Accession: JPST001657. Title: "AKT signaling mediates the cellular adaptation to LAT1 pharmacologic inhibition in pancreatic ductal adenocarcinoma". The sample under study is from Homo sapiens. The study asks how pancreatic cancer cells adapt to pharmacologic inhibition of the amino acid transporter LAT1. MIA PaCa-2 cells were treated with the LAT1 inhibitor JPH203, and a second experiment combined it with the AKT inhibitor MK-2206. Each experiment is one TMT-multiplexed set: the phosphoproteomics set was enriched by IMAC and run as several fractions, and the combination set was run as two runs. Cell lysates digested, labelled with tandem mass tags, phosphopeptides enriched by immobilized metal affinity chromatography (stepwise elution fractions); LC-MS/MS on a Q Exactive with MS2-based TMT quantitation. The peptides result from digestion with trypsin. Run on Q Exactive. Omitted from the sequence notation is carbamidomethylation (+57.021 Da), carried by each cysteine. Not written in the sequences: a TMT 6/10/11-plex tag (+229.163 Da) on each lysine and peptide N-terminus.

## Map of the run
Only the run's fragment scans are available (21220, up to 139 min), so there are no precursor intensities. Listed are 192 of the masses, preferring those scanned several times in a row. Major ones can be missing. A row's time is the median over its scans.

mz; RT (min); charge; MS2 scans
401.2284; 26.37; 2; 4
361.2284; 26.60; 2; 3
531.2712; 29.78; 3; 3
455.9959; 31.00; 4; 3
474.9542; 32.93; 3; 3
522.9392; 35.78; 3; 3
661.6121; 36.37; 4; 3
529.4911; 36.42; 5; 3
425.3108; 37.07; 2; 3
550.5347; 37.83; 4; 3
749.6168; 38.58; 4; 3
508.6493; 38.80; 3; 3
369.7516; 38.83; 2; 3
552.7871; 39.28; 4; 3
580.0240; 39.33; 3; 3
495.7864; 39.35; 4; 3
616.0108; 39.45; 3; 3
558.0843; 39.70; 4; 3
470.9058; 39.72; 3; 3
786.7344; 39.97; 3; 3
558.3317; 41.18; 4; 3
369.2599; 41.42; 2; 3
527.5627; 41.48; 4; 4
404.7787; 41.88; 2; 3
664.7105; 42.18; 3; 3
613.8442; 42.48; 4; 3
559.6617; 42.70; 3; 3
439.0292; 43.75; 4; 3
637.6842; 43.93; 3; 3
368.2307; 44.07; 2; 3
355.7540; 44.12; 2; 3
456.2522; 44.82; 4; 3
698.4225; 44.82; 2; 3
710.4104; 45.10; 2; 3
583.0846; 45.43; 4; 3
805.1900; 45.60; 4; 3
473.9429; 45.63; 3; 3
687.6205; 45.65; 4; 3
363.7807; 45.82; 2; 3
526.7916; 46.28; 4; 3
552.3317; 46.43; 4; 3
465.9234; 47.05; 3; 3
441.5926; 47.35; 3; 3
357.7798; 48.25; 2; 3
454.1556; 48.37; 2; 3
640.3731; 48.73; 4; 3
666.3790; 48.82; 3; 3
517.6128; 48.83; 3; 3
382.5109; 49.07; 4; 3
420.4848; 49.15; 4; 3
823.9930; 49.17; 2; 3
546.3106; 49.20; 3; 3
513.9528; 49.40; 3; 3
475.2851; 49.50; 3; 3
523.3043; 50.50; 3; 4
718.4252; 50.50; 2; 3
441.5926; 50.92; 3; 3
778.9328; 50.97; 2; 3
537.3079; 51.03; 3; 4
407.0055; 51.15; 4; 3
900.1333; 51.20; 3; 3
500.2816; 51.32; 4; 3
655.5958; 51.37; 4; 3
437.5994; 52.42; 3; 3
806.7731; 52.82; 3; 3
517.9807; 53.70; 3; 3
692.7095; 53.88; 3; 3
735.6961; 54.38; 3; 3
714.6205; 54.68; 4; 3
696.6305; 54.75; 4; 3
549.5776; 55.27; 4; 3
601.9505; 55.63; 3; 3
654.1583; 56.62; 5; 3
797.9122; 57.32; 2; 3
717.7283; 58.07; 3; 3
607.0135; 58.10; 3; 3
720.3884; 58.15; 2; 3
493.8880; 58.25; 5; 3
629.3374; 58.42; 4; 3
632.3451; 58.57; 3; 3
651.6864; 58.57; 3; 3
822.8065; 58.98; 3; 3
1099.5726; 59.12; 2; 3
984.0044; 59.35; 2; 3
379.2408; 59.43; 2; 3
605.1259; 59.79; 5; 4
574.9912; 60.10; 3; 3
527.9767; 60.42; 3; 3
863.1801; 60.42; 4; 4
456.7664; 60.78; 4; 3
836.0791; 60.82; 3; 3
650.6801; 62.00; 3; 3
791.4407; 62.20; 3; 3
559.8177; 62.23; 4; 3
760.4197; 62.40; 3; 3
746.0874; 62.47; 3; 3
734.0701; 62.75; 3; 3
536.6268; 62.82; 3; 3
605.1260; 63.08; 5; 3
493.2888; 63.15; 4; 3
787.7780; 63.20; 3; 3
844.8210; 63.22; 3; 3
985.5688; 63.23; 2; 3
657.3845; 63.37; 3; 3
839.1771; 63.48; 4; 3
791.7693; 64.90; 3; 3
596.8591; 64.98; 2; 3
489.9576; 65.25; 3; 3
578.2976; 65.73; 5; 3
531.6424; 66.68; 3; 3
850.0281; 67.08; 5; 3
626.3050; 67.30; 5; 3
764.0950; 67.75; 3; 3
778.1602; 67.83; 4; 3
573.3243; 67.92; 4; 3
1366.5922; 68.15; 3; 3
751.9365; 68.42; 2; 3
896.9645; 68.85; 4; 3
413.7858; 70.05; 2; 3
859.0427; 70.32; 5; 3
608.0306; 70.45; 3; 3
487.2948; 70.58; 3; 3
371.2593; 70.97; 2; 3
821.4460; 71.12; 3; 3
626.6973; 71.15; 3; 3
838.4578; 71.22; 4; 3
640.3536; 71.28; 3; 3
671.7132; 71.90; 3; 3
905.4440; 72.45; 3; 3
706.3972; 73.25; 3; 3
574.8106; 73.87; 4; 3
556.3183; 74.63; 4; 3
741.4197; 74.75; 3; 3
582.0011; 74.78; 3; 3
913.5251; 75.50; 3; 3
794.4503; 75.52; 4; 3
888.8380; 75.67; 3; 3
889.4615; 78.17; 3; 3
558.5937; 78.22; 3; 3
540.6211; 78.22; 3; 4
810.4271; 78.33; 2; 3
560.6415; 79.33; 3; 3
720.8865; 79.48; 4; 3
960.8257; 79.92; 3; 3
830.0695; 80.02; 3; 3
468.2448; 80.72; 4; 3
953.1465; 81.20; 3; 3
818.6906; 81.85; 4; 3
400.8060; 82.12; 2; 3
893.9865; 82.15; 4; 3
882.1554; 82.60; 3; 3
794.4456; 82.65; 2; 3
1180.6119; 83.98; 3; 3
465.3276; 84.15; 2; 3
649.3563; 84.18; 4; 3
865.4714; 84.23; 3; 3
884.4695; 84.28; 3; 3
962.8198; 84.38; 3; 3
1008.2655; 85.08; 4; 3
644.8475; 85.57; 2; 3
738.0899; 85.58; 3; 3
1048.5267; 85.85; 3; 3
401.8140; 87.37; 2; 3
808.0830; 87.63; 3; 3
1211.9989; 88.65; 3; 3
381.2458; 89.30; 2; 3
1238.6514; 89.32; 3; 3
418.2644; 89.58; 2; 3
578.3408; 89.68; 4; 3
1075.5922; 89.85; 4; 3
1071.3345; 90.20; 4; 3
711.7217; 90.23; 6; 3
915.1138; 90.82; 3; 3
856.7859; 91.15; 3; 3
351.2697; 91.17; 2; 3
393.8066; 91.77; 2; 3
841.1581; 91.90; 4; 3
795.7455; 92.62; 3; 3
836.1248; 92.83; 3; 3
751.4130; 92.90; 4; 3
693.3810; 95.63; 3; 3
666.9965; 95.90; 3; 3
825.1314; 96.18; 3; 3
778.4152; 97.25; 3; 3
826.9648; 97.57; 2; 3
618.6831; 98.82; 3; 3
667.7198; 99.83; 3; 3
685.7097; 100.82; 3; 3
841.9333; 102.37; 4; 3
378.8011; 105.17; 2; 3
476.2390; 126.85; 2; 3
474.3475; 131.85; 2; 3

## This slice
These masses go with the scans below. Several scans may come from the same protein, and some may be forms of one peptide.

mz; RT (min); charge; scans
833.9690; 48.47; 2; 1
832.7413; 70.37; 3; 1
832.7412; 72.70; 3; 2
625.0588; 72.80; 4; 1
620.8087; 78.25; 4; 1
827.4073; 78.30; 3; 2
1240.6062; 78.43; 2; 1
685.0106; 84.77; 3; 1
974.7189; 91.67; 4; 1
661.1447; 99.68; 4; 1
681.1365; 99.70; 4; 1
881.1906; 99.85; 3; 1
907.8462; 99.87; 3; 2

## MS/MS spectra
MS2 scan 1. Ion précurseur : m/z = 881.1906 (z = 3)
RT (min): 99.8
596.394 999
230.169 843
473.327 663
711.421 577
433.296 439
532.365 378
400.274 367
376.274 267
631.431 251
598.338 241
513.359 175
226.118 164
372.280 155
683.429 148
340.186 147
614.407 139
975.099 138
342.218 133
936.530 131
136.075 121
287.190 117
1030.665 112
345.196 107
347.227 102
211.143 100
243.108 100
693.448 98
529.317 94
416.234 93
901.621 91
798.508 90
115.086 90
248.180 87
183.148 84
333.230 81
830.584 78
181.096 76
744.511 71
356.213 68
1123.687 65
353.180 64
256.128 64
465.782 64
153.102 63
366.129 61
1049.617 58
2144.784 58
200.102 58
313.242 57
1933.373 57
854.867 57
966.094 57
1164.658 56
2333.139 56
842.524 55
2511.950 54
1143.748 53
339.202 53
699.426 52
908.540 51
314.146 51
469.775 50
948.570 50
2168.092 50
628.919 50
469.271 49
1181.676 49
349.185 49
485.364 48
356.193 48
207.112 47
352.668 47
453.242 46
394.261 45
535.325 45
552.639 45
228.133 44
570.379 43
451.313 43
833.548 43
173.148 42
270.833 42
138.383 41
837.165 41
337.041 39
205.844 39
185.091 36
What it could be:
- GLLTPPAS[Phospho]PLELLEAKPK | high
- GLLT[Phospho]PPASPLELLEAKPK | very low
Localization is not certain.
Labelled peaks, taking the likeliest candidate: 230.17 whole tag, 287.19 b1, 340.19 int PLE, 372.28 a2, 376.27 y1, 400.27 b2, 451.31 y4++, 473.33 y2, 485.36 a3, 513.36 b3, 596.39 b4-H2O, 614.41 b4, 628.92 y7++, 798.51 y10++, 830.58 y3, 901.62 y4, 948.57 b8-H3PO4, 1030.67 y5, 1143.75 y6

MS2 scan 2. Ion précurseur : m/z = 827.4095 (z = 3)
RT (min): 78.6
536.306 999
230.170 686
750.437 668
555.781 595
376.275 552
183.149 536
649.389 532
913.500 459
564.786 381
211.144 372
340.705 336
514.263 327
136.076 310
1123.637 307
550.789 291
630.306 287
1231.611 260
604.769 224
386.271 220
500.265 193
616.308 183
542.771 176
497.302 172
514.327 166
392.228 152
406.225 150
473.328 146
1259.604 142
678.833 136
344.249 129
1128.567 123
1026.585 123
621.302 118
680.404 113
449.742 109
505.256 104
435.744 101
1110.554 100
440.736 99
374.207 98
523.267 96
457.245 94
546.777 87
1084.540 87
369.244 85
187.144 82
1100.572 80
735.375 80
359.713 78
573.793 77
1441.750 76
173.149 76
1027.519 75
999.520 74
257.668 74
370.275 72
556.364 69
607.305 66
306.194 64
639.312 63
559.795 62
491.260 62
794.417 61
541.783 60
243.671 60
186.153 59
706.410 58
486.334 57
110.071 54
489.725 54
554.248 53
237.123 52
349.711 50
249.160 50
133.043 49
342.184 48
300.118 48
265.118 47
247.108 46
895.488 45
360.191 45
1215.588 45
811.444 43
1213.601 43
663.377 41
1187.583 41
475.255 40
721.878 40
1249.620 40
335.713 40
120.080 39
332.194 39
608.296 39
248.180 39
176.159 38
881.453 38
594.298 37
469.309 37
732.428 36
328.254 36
What it could be:
- RQPS[Phospho]MSETMPLYTLCK | high
Labelled peaks: 133.04 imm. C(cam), 136.08 imm. Y, 183.15 int PL-CO, 211.14 int PL, 230.17 whole tag, 237.12 int YT-CO, 247.11 int YT-H2O, 257.67 b2++, 265.12 int YT, 306.19 b3++, 340.71 b4-H3PO4++, 342.18 int MPL, 374.21 int PLY, 376.28 y1, 386.27 b1, 406.23 b5-H3PO4++, 449.74 b6-H3PO4++, 475.26 int PLYT, 486.33 a2, 489.73 b6-H2O++, 497.30 b2-NH3, 514.26 b7-H3PO4++, 514.33 b2, 536.31 y2, 554.25 b7-H2O++, 564.79 b8-H3PO4++, 604.77 b8-H2O++, 630.31 b9-H3PO4++, 649.39 y3, 678.83 b10-H3PO4++, 680.40 b4-H3PO4, 732.43 y4-H2O, 735.38 b11-H3PO4++, 750.44 y4, 811.44 b5-H3PO4, 895.49 y5-H2O, 913.50 y5, 1026.59 y6, 1027.52 b7-H3PO4, 1123.64 y7, 1128.57 b8-H3PO4, 1259.60 b9-H3PO4

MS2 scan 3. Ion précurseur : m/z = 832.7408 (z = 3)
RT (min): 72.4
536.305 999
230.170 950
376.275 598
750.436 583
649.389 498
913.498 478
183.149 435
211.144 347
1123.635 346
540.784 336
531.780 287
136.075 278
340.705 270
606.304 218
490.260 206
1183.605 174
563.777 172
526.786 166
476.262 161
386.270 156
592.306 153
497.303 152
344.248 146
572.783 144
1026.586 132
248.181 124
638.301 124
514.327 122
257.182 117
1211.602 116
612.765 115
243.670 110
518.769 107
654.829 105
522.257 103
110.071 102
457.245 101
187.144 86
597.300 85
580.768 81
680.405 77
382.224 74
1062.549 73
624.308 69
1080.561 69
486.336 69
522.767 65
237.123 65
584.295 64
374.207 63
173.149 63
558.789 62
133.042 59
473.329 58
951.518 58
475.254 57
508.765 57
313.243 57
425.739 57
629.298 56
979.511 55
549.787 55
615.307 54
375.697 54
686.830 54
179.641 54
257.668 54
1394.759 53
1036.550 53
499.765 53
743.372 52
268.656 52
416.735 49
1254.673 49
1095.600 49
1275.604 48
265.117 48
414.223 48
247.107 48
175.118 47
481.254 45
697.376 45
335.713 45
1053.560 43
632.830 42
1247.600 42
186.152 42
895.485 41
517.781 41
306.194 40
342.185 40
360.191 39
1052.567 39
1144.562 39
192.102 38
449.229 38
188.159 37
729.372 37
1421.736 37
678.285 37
Compared with scan 2, the neutral mass is about 15.99 Da heavier. Recurring here: scan 2's b3++, y1, y2, y3, y4, y5, y6 and y7.
What it could be:
- RQPS[Phospho]M[Oxidation]SETMPLYTLCK | very high
Labelled peaks: 133.04 imm. C(cam), 136.08 imm. Y, 183.15 int PL-CO, 211.14 int PL, 230.17 whole tag, 237.12 int YT-CO, 247.11 int YT-H2O, 257.67 b2++, 265.12 int YT, 268.66 y2++, 306.19 b3++, 340.71 b4-H3PO4++, 342.19 int MPL, 374.21 int PLY, 376.28 y1, 386.27 b1, 414.22 b5-H3PO4++, 475.25 int PLYT, 486.34 a2, 497.30 b2-NH3, 514.33 b2, 522.26 b7-H3PO4++, 536.31 y2, 572.78 b8-H3PO4++, 612.77 b8-H2O++, 638.30 b9-H3PO4++, 649.39 y3, 678.29 b9-H2O++, 680.41 b4-H3PO4, 686.83 b10-H3PO4++, 743.37 b11-H3PO4++, 750.44 y4, 895.49 y5-H2O, 913.50 y5, 1026.59 y6, 1123.64 y7, 1144.56 b8-H3PO4, 1254.67 y8, 1275.60 b9-H3PO4

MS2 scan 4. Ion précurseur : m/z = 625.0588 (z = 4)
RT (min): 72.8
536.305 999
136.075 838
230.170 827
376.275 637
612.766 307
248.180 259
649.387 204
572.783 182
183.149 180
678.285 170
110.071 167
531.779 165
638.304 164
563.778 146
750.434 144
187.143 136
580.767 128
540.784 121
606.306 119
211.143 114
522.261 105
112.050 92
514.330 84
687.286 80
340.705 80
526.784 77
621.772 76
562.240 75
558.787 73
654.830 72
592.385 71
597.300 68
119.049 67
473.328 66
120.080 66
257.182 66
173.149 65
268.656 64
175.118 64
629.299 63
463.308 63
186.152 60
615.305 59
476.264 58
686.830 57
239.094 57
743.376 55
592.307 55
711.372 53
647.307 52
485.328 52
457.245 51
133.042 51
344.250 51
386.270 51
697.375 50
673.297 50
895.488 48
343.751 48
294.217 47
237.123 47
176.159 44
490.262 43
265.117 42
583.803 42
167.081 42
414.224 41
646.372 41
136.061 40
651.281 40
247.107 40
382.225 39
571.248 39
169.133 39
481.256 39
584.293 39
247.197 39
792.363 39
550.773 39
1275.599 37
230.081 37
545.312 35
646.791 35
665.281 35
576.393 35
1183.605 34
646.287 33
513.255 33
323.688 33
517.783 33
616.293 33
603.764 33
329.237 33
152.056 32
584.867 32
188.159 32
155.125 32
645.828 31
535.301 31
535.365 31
What it could be:
- RQPS[Phospho]M[Oxidation]SETMPLYTLCK at M+1 | very high
Labelled peaks: 133.04 imm. C(cam), 136.08 imm. Y, 183.15 int PL-CO, 211.14 int PL, 230.17 whole tag, 237.12 int YT-CO, 247.11 int YT-H2O, 265.12 int YT, 268.66 y2++, 340.71 b4-H3PO4++, 376.28 y1, 386.27 b1, 414.22 b5-H3PO4++, 514.33 b2, 522.26 b7-H3PO4++, 536.31 y2, 562.24 b7-H2O++, 571.25 b7++, 572.78 b8-H3PO4++, 612.77 b8-H2O++, 621.77 b8++, 638.30 b9-H3PO4++, 649.39 y3, 678.29 b9-H2O++, 686.83 b10-H3PO4++, 687.29 b9++, 743.38 b11-H3PO4++, 750.43 y4, 792.36 b11++, 895.49 y5-H2O, 1275.60 b9-H3PO4

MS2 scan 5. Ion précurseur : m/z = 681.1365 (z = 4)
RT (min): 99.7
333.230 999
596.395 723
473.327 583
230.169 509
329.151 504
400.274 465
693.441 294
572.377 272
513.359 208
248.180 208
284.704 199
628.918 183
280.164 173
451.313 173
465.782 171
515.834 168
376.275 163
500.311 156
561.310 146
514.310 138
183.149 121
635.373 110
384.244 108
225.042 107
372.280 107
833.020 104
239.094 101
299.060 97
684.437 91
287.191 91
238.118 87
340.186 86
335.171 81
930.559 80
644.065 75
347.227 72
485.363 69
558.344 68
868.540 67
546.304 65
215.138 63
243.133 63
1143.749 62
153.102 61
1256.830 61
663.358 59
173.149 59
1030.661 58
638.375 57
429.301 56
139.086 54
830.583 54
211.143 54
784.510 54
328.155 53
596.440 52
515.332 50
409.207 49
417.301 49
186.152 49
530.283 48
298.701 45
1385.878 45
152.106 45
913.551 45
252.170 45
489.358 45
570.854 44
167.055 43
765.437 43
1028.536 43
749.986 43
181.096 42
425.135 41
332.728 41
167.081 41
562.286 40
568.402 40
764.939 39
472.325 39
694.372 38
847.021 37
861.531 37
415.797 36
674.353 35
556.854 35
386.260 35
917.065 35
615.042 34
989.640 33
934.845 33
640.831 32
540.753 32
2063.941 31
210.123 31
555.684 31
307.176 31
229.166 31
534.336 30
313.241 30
Compared with scan 1, the neutral mass is about 79.97 Da heavier. Shared peaks include scan 1's b3, y1, y2, y3, y4++, y5, y6 and y7++. Moved by the same mass: that scan's b4 to 694.37.
What it could be:
- GLLT[Phospho]PPAS[Phospho]PLELLEAKPK | very high
Labelled peaks: 230.17 whole tag, 287.19 b1, 340.19 int PLE, 372.28 a2, 376.28 y1, 400.27 b2, 415.80 y3++, 451.31 y4++, 473.33 y2, 485.36 a3, 513.36 b3, 515.83 y5++, 558.34 int EAK, 572.38 y6++, 596.40 b4-H3PO4, 628.92 y7++, 684.44 y8-H2O++, 693.44 y8++, 694.37 b4, 749.99 y9++, 830.58 y3, 833.02 y11-H3PO4++, 861.53 b7-H3PO4, 868.54 y12-H3PO4++, 917.07 y13-H3PO4++, 1028.54 b8-H3PO4, 1030.66 y5, 1143.75 y6, 1256.83 y7, 1385.88 y8

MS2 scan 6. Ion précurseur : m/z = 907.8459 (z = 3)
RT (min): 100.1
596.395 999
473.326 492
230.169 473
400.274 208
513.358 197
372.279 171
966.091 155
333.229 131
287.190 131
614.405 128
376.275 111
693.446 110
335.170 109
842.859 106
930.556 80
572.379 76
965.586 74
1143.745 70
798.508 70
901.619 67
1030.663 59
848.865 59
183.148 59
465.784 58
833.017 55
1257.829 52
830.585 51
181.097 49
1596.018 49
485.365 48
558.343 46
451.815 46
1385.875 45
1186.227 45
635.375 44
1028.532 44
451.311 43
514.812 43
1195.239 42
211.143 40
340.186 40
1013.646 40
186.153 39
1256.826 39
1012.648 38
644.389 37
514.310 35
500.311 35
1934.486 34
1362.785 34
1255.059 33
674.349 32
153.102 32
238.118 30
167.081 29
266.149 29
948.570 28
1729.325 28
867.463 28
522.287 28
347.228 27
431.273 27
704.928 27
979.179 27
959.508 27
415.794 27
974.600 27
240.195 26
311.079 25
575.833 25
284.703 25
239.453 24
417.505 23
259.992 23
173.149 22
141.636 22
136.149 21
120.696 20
The same neutral mass as scan 5, in a different charge state and at about the same time. Shared peaks include that scan's y3++, y4++, y5, y6, y6++, y7, y8 and y8++.
What it could be:
- GLLT[Phospho]PPAS[Phospho]PLELLEAKPK | very high
Labelled peaks: 183.15 int PL-CO, 211.14 int PL, 230.17 whole tag, 266.15 int PPA, 287.19 b1, 340.19 int PLE, 372.28 a2, 376.28 y1, 400.27 b2, 415.79 y3++, 451.31 y4++, 451.82 y4++ 13C, 473.33 y2, 485.37 a3, 513.36 b3, 558.34 int EAK, 572.38 y6++, 596.40 b4-H3PO4, 693.45 y8++, 798.51 y10++, 830.59 y3, 833.02 y11-H3PO4++, 901.62 y4, 959.51 b7, 965.59 y14-H3PO4++, 966.09 y14-H3PO4++ 13C, 1012.65 y5-H2O, 1013.65 y5-NH3, 1028.53 b8-H3PO4, 1030.66 y5, 1143.75 y6, 1256.83 y7, 1257.83 y7 13C, 1385.88 y8, 1596.02 y10

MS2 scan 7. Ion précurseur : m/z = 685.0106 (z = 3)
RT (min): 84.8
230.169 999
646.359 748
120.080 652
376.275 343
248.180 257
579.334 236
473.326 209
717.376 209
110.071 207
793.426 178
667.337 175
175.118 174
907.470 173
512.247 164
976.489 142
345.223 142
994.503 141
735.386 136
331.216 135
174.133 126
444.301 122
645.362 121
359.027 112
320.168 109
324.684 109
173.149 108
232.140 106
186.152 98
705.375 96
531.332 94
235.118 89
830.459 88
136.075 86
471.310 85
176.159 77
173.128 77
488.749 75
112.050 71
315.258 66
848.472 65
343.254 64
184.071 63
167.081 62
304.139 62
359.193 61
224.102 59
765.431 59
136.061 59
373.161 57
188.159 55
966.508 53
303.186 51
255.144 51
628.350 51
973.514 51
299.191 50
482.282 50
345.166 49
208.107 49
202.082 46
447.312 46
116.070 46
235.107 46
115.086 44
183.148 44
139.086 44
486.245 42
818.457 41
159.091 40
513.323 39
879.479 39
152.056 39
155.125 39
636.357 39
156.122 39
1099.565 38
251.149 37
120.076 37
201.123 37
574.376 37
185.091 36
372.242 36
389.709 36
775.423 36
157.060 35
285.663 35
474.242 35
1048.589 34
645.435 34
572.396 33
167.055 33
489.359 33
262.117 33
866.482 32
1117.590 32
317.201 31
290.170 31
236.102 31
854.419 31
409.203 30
What it could be:
- TLSDFNSLISS[Phospho]PHLGR | high
Labelled peaks: 110.07 imm. H, 120.08 imm. F, 175.12 y1, 230.17 whole tag, 232.14 y2, 290.17 y5++, 324.68 y6-H3PO4++, 331.22 b1, 345.22 y3, 444.30 b2, 482.28 y4, 513.32 b3-H2O, 531.33 b3, 579.33 y5, 628.35 b4-H2O, 646.36 b4, 735.39 y7-H3PO4, 765.43 a5, 775.42 b5-H2O, 793.43 b5, 848.47 y8-H3PO4, 879.48 a6, 907.47 b6, 966.51 a7, 976.49 b7-H2O, 994.50 b7, 1048.59 y10-H3PO4

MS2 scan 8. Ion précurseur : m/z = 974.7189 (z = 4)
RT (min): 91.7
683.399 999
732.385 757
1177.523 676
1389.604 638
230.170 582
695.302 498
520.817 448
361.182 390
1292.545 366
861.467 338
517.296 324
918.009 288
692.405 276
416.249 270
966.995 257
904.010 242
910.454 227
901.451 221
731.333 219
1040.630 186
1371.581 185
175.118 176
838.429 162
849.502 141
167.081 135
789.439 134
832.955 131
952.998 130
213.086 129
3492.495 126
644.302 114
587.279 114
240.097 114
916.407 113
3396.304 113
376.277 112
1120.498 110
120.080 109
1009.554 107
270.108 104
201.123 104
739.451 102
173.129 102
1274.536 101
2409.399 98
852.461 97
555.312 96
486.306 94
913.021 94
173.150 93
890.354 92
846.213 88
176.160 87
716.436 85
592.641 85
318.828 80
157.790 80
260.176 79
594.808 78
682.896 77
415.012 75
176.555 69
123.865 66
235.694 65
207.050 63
What it could be:
- WTPKS[Phospho]PLDPDSGLLSCTLPN[Deamidated]GFGGQSGPEGER | high
Labelled peaks: 120.08 imm. F, 173.13 int LS-CO, 175.12 y1, 201.12 int LS, 213.09 int DP, 230.17 whole tag, 270.11 int PN[Deamidated]G, 361.18 y3, 416.25 b1, 486.31 b4++, 517.30 b2, 520.82 b5-H3PO4++, 587.28 y5, 644.30 y6, 683.40 b8-H3PO4++, 695.30 y14++, 731.33 y7, 732.39 b8++, 789.44 b10-H3PO4++, 832.96 b11-H3PO4++, 838.43 b10++, 861.47 b12-H3PO4++, 901.45 b12-H2O++, 910.45 b12++, 916.41 y9, 918.01 b13-H3PO4++, 967.00 b13++, 1040.63 b5-H3PO4, 1120.50 y11, 1177.52 y12, 1274.54 y13-H2O, 1292.55 y13, 1371.58 y14-H2O, 1389.60 y14

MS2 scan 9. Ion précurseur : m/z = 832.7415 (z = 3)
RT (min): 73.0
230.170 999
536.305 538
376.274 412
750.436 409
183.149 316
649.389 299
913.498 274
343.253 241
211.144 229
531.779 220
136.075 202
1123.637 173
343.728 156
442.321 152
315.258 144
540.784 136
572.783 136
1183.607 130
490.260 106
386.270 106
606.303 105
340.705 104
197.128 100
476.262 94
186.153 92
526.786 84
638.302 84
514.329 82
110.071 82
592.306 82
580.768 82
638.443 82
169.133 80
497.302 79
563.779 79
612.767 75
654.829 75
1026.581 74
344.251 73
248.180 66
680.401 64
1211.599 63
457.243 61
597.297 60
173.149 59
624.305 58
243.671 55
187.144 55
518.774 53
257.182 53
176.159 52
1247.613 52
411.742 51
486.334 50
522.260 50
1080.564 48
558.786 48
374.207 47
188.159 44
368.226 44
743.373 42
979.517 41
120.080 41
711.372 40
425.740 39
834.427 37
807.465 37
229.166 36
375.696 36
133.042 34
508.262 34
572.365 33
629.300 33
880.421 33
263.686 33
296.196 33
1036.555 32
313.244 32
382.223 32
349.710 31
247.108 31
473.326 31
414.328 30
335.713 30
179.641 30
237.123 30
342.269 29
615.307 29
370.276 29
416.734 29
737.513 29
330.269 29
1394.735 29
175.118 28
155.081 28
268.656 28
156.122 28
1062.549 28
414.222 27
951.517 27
The same precursor as scan 3. The peaks in common include that scan's y1, y2, y2++, y3, y4, y5, y6 and y7.
What it could be:
- RQPS[Phospho]M[Oxidation]SETMPLYTLCK | high
- RQPSM[Oxidation]S[Phospho]ETMPLYTLCK | very low
Localization is not certain.
Labelled peaks, taking the likeliest candidate: 133.04 imm. C(cam), 136.08 imm. Y, 230.17 whole tag, 268.66 y2++, 340.71 b4-H3PO4++, 374.21 int PLY, 376.27 y1, 386.27 b1, 414.22 b5-H3PO4++, 486.33 a2, 497.30 b2-NH3, 514.33 b2, 522.26 b7-H3PO4++, 536.31 y2, 572.78 b8-H3PO4++, 612.77 b8-H2O++, 638.30 b9-H3PO4++, 649.39 y3, 680.40 b4-H3PO4, 743.37 b11-H3PO4++, 750.44 y4, 913.50 y5, 1026.58 y6, 1123.64 y7

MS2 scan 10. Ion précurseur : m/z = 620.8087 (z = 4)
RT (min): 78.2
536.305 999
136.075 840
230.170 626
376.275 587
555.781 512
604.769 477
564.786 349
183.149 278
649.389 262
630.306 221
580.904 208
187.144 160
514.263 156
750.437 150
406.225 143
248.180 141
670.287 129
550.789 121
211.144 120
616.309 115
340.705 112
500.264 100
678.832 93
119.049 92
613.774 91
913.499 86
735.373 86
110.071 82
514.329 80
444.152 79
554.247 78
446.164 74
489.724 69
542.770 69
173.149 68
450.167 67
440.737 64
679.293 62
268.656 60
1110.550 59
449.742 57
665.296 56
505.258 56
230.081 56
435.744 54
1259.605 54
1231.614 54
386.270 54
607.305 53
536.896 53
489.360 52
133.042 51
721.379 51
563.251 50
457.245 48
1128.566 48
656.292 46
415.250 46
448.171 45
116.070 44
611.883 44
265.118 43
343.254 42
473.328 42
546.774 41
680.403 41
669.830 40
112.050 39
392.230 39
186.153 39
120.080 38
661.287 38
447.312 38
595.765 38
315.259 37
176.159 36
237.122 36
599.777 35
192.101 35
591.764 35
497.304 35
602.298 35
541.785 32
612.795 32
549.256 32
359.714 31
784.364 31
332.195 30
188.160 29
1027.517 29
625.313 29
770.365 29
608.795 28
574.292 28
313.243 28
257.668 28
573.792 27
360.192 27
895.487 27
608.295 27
The same neutral mass as scan 2, in a different charge state and at about the same time. Recurring here: scan 2's b1, b2, b2++, y1, y2, y3, y4 and y5.
What it could be:
- RQPS[Phospho]MSETMPLYTLCK | very high
Labelled peaks: 133.04 imm. C(cam), 136.08 imm. Y, 183.15 int PL-CO, 211.14 int PL, 230.17 whole tag, 237.12 int YT-CO, 257.67 b2++, 265.12 int YT, 268.66 y2++, 340.71 b4-H3PO4++, 376.28 y1, 386.27 b1, 406.23 b5-H3PO4++, 449.74 b6-H3PO4++, 489.72 b6-H2O++, 497.30 b2-NH3, 514.26 b7-H3PO4++, 514.33 b2, 536.31 y2, 554.25 b7-H2O++, 563.25 b7++, 564.79 b8-H3PO4++, 604.77 b8-H2O++, 613.77 b8++, 616.31 parent-H2O++++, 630.31 b9-H3PO4++, 649.39 y3, 670.29 b9-H2O++, 678.83 b10-H3PO4++, 679.29 b9++, 680.40 b4-H3PO4, 735.37 b11-H3PO4++, 750.44 y4, 784.36 b11++, 895.49 y5-H2O, 913.50 y5, 1027.52 b7-H3PO4, 1128.57 b8-H3PO4, 1259.61 b9-H3PO4

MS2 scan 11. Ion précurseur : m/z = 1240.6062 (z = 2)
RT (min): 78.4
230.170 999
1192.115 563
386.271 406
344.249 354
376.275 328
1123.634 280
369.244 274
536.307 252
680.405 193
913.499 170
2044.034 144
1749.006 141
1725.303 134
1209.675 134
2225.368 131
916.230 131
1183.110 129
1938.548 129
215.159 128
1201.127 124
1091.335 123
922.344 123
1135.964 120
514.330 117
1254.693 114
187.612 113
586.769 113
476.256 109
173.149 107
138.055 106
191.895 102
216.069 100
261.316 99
Same neutral mass as scan 10, in a different charge state and at about the same time. Recurring here: that scan's b1, b2, y1, y2 and y5.
What it could be:
- RQPS[Phospho]MSETMPLYTLCK | low
- RQPSMS[Phospho]ETMPLYTLCK | very low
- RQPSMSET[Phospho]MPLYTLCK | very low
Localization is not certain.
Labelled peaks, taking the likeliest candidate: 230.17 whole tag, 376.28 y1, 386.27 b1, 514.33 b2, 536.31 y2, 680.41 b4-H3PO4, 913.50 y5, 1123.63 y7, 1254.69 y8

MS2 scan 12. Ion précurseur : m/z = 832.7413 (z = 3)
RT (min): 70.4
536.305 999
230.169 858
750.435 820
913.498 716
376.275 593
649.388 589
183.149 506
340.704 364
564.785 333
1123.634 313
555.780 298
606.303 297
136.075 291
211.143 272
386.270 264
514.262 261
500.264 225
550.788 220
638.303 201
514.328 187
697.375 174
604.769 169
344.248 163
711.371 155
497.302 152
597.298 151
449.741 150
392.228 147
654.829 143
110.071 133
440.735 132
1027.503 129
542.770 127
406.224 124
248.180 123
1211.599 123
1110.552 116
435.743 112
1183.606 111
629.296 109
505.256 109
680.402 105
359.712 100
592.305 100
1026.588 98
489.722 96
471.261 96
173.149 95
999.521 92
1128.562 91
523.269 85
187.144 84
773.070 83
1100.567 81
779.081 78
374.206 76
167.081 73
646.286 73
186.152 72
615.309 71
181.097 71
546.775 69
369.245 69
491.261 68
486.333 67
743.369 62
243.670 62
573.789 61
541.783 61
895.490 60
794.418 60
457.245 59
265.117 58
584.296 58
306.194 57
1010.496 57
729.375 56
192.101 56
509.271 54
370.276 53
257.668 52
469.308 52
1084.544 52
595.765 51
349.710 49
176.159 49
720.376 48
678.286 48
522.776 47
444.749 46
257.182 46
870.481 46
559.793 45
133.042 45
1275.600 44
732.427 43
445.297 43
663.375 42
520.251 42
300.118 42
The same precursor as scan 9, but 3 min earlier. A modification may sit on another residue here, which would move the fragments between the two sites. The peaks in common include that scan's b2, y1, y2, y3, y4, y5, y6 and y7.
What it could be:
- RQPS[Phospho]MSETM[Oxidation]PLYTLCK | high
Labelled peaks: 133.04 imm. C(cam), 136.08 imm. Y, 183.15 int PL-CO, 211.14 int PL, 230.17 whole tag, 257.67 b2++, 265.12 int YT, 306.19 b3++, 340.70 b4-H3PO4++, 374.21 int PLY, 376.28 y1, 386.27 b1, 406.22 b5-H3PO4++, 449.74 b6-H3PO4++, 486.33 a2, 489.72 b6-H2O++, 497.30 b2-NH3, 514.26 b7-H3PO4++, 514.33 b2, 536.31 y2, 564.79 b8-H3PO4++, 604.77 b8-H2O++, 638.30 b9-H3PO4++, 649.39 y3, 678.29 b9-H2O++, 680.40 b4-H3PO4, 732.43 y4-H2O, 743.37 b11-H3PO4++, 750.44 y4, 895.49 y5-H2O, 913.50 y5, 1026.59 y6, 1123.63 y7, 1128.56 b8-H3PO4, 1275.60 b9-H3PO4

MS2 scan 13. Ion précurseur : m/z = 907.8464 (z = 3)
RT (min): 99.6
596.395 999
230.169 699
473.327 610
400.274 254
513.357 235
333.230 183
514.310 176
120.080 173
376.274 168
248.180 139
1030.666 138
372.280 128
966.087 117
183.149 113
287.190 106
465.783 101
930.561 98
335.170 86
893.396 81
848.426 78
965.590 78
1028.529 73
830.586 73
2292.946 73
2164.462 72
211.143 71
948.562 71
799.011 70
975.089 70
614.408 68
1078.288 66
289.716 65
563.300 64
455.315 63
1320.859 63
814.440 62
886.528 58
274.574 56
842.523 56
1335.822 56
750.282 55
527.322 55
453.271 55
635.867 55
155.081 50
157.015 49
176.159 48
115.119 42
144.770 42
The same neutral mass as scan 5, at another charge and at about the same time. The peaks in common include scan 5's b1, b2, b3, y1, y2, y3 and y5.
What it could be:
- GLLT[Phospho]PPAS[Phospho]PLELLEAKPK | very high
Labelled peaks: 183.15 int PL-CO, 211.14 int PL, 230.17 whole tag, 287.19 b1, 372.28 a2, 376.27 y1, 400.27 b2, 453.27 int PLEL, 455.32 y2-H2O, 473.33 y2, 513.36 b3, 596.40 b4-H3PO4, 830.59 y3, 965.59 y14-H3PO4++, 966.09 y14-H3PO4++ 13C, 1028.53 b8-H3PO4, 1030.67 y5

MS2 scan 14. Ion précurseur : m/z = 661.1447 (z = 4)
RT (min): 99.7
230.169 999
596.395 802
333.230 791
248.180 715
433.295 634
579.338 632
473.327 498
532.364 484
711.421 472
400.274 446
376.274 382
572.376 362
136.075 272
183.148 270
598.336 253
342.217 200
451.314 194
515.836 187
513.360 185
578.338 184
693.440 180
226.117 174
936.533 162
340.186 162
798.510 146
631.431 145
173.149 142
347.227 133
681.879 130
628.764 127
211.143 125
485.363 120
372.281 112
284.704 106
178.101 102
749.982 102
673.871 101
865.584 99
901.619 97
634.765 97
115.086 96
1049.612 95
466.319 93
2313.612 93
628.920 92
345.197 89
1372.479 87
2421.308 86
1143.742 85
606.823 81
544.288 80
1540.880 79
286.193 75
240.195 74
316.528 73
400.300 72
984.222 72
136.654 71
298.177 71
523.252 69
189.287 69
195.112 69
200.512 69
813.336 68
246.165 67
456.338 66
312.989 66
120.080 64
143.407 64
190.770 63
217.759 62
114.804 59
The same neutral mass as scan 1, at another charge and at about the same time. A modification may sit on another residue here, which would move the fragments between the two sites. Recurring here: scan 1's b3, y1, y2, y4, y4++, y6, y7++ and y10++.
What it could be:
- GLLT[Phospho]PPASPLELLEAKPK | very high
Labelled peaks: 230.17 whole tag, 298.18 int SPL, 340.19 int PLE, 372.28 a2, 376.27 y1, 400.27 b2, 451.31 y4++, 473.33 y2, 485.36 a3, 513.36 b3, 515.84 y5++, 572.38 y6++, 596.40 b4-H3PO4, 628.92 y7++, 693.44 y8++, 749.98 y9++, 798.51 y10++, 901.62 y4, 1143.74 y6

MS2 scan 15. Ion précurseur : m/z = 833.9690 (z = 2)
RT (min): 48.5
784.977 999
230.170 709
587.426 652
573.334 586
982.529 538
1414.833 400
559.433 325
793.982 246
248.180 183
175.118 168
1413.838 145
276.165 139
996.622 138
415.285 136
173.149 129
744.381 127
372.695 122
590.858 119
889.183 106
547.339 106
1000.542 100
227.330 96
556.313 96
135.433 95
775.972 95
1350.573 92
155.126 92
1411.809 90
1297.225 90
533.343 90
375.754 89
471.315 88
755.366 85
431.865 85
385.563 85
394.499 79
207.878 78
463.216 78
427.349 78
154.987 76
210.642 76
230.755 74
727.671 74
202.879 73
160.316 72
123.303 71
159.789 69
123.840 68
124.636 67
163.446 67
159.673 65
What it could be:
- KPSVGS[Phospho]PSLTR | high
Labelled peaks: 175.12 y1, 230.17 whole tag, 276.17 y2, 547.34 b7-H3PO4++, 556.31 y5-NH3, 559.43 a1, 573.33 y5, 587.43 b1, 590.86 b8-H3PO4++, 784.98 parent-H3PO4++, 982.53 y10-H3PO4, 996.62 b6-H3PO4

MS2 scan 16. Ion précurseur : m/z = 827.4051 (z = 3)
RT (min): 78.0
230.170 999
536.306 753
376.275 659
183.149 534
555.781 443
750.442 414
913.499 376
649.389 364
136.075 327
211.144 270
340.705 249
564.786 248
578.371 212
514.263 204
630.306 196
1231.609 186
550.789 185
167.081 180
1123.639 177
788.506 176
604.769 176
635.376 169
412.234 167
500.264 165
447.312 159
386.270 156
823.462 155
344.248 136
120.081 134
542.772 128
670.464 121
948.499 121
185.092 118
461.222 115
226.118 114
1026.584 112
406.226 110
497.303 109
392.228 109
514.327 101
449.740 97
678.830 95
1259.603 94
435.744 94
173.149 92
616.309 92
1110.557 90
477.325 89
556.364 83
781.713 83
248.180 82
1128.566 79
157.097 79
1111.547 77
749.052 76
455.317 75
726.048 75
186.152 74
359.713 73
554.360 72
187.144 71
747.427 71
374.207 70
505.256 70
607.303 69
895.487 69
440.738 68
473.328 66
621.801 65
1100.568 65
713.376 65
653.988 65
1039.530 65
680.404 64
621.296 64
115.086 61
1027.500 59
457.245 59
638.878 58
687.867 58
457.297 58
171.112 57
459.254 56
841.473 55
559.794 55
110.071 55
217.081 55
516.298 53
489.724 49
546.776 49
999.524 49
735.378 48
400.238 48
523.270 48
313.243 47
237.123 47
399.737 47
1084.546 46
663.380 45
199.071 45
The same neutral mass as scan 10, in a different charge state and at about the same time. The peaks in common include scan 10's b1, b2, y1, y2, y3, y4 and y5.
What it could be:
- RQPS[Phospho]MSETMPLYTLCK | high
Labelled peaks: 136.08 imm. Y, 230.17 whole tag, 340.71 b4-H3PO4++, 374.21 int PLY, 376.28 y1, 386.27 b1, 406.23 b5-H3PO4++, 449.74 b6-H3PO4++, 489.72 b6-H2O++, 497.30 b2-NH3, 514.26 b7-H3PO4++, 514.33 b2, 536.31 y2, 564.79 b8-H3PO4++, 604.77 b8-H2O++, 630.31 b9-H3PO4++, 649.39 y3, 678.83 b10-H3PO4++, 680.40 b4-H3PO4, 735.38 b11-H3PO4++, 750.44 y4, 895.49 y5-H2O, 913.50 y5, 1026.58 y6, 1123.64 y7, 1128.57 b8-H3PO4, 1259.60 b9-H3PO4

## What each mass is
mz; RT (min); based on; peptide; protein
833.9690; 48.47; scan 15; KPSVGS[Phospho]PSLTR; TULP4
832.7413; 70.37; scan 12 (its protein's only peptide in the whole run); RQPS[Phospho]MSETM[Oxidation]PLYTLCK; CTDP1 (rests on one peptide)
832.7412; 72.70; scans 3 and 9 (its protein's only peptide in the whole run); RQPS[Phospho]M[Oxidation]SETMPLYTLCK; CTDP1 (rests on one peptide)
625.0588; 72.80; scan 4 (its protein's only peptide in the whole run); RQPS[Phospho]M[Oxidation]SETMPLYTLCK at M+1; CTDP1 (rests on one peptide)
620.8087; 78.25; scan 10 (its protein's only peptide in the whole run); RQPS[Phospho]MSETMPLYTLCK; CTDP1 (rests on one peptide)
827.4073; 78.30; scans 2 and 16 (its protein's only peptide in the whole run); RQPS[Phospho]MSETMPLYTLCK; CTDP1 (rests on one peptide)
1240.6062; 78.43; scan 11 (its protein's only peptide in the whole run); RQPS[Phospho]MSETMPLYTLCK (site uncertain); CTDP1 (rests on one peptide)
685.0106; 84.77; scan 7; TLSDFNSLISS[Phospho]PHLGR; TULP4
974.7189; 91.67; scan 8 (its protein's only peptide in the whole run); WTPKS[Phospho]PLDPDSGLLSCTLPN[Deamidated]GFGGQSGPEGER; SENP3 (rests on one peptide)
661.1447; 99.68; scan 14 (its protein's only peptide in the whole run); GLLT[Phospho]PPASPLELLEAKPK; KLF2 (rests on one peptide)
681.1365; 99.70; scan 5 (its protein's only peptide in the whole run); GLLT[Phospho]PPAS[Phospho]PLELLEAKPK; KLF2 (rests on one peptide)
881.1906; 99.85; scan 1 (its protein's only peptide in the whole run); GLLTPPAS[Phospho]PLELLEAKPK (site uncertain); KLF2 (rests on one peptide)
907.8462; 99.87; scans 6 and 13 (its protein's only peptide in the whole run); GLLT[Phospho]PPAS[Phospho]PLELLEAKPK; KLF2 (rests on one peptide)

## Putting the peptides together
- Scans 7 and 15: 2 peptides of Tubby-related protein 4 (TULP4, Q9NRJ4). These scans cover residues 572-582 and 1364-1379 of its 1543 residues.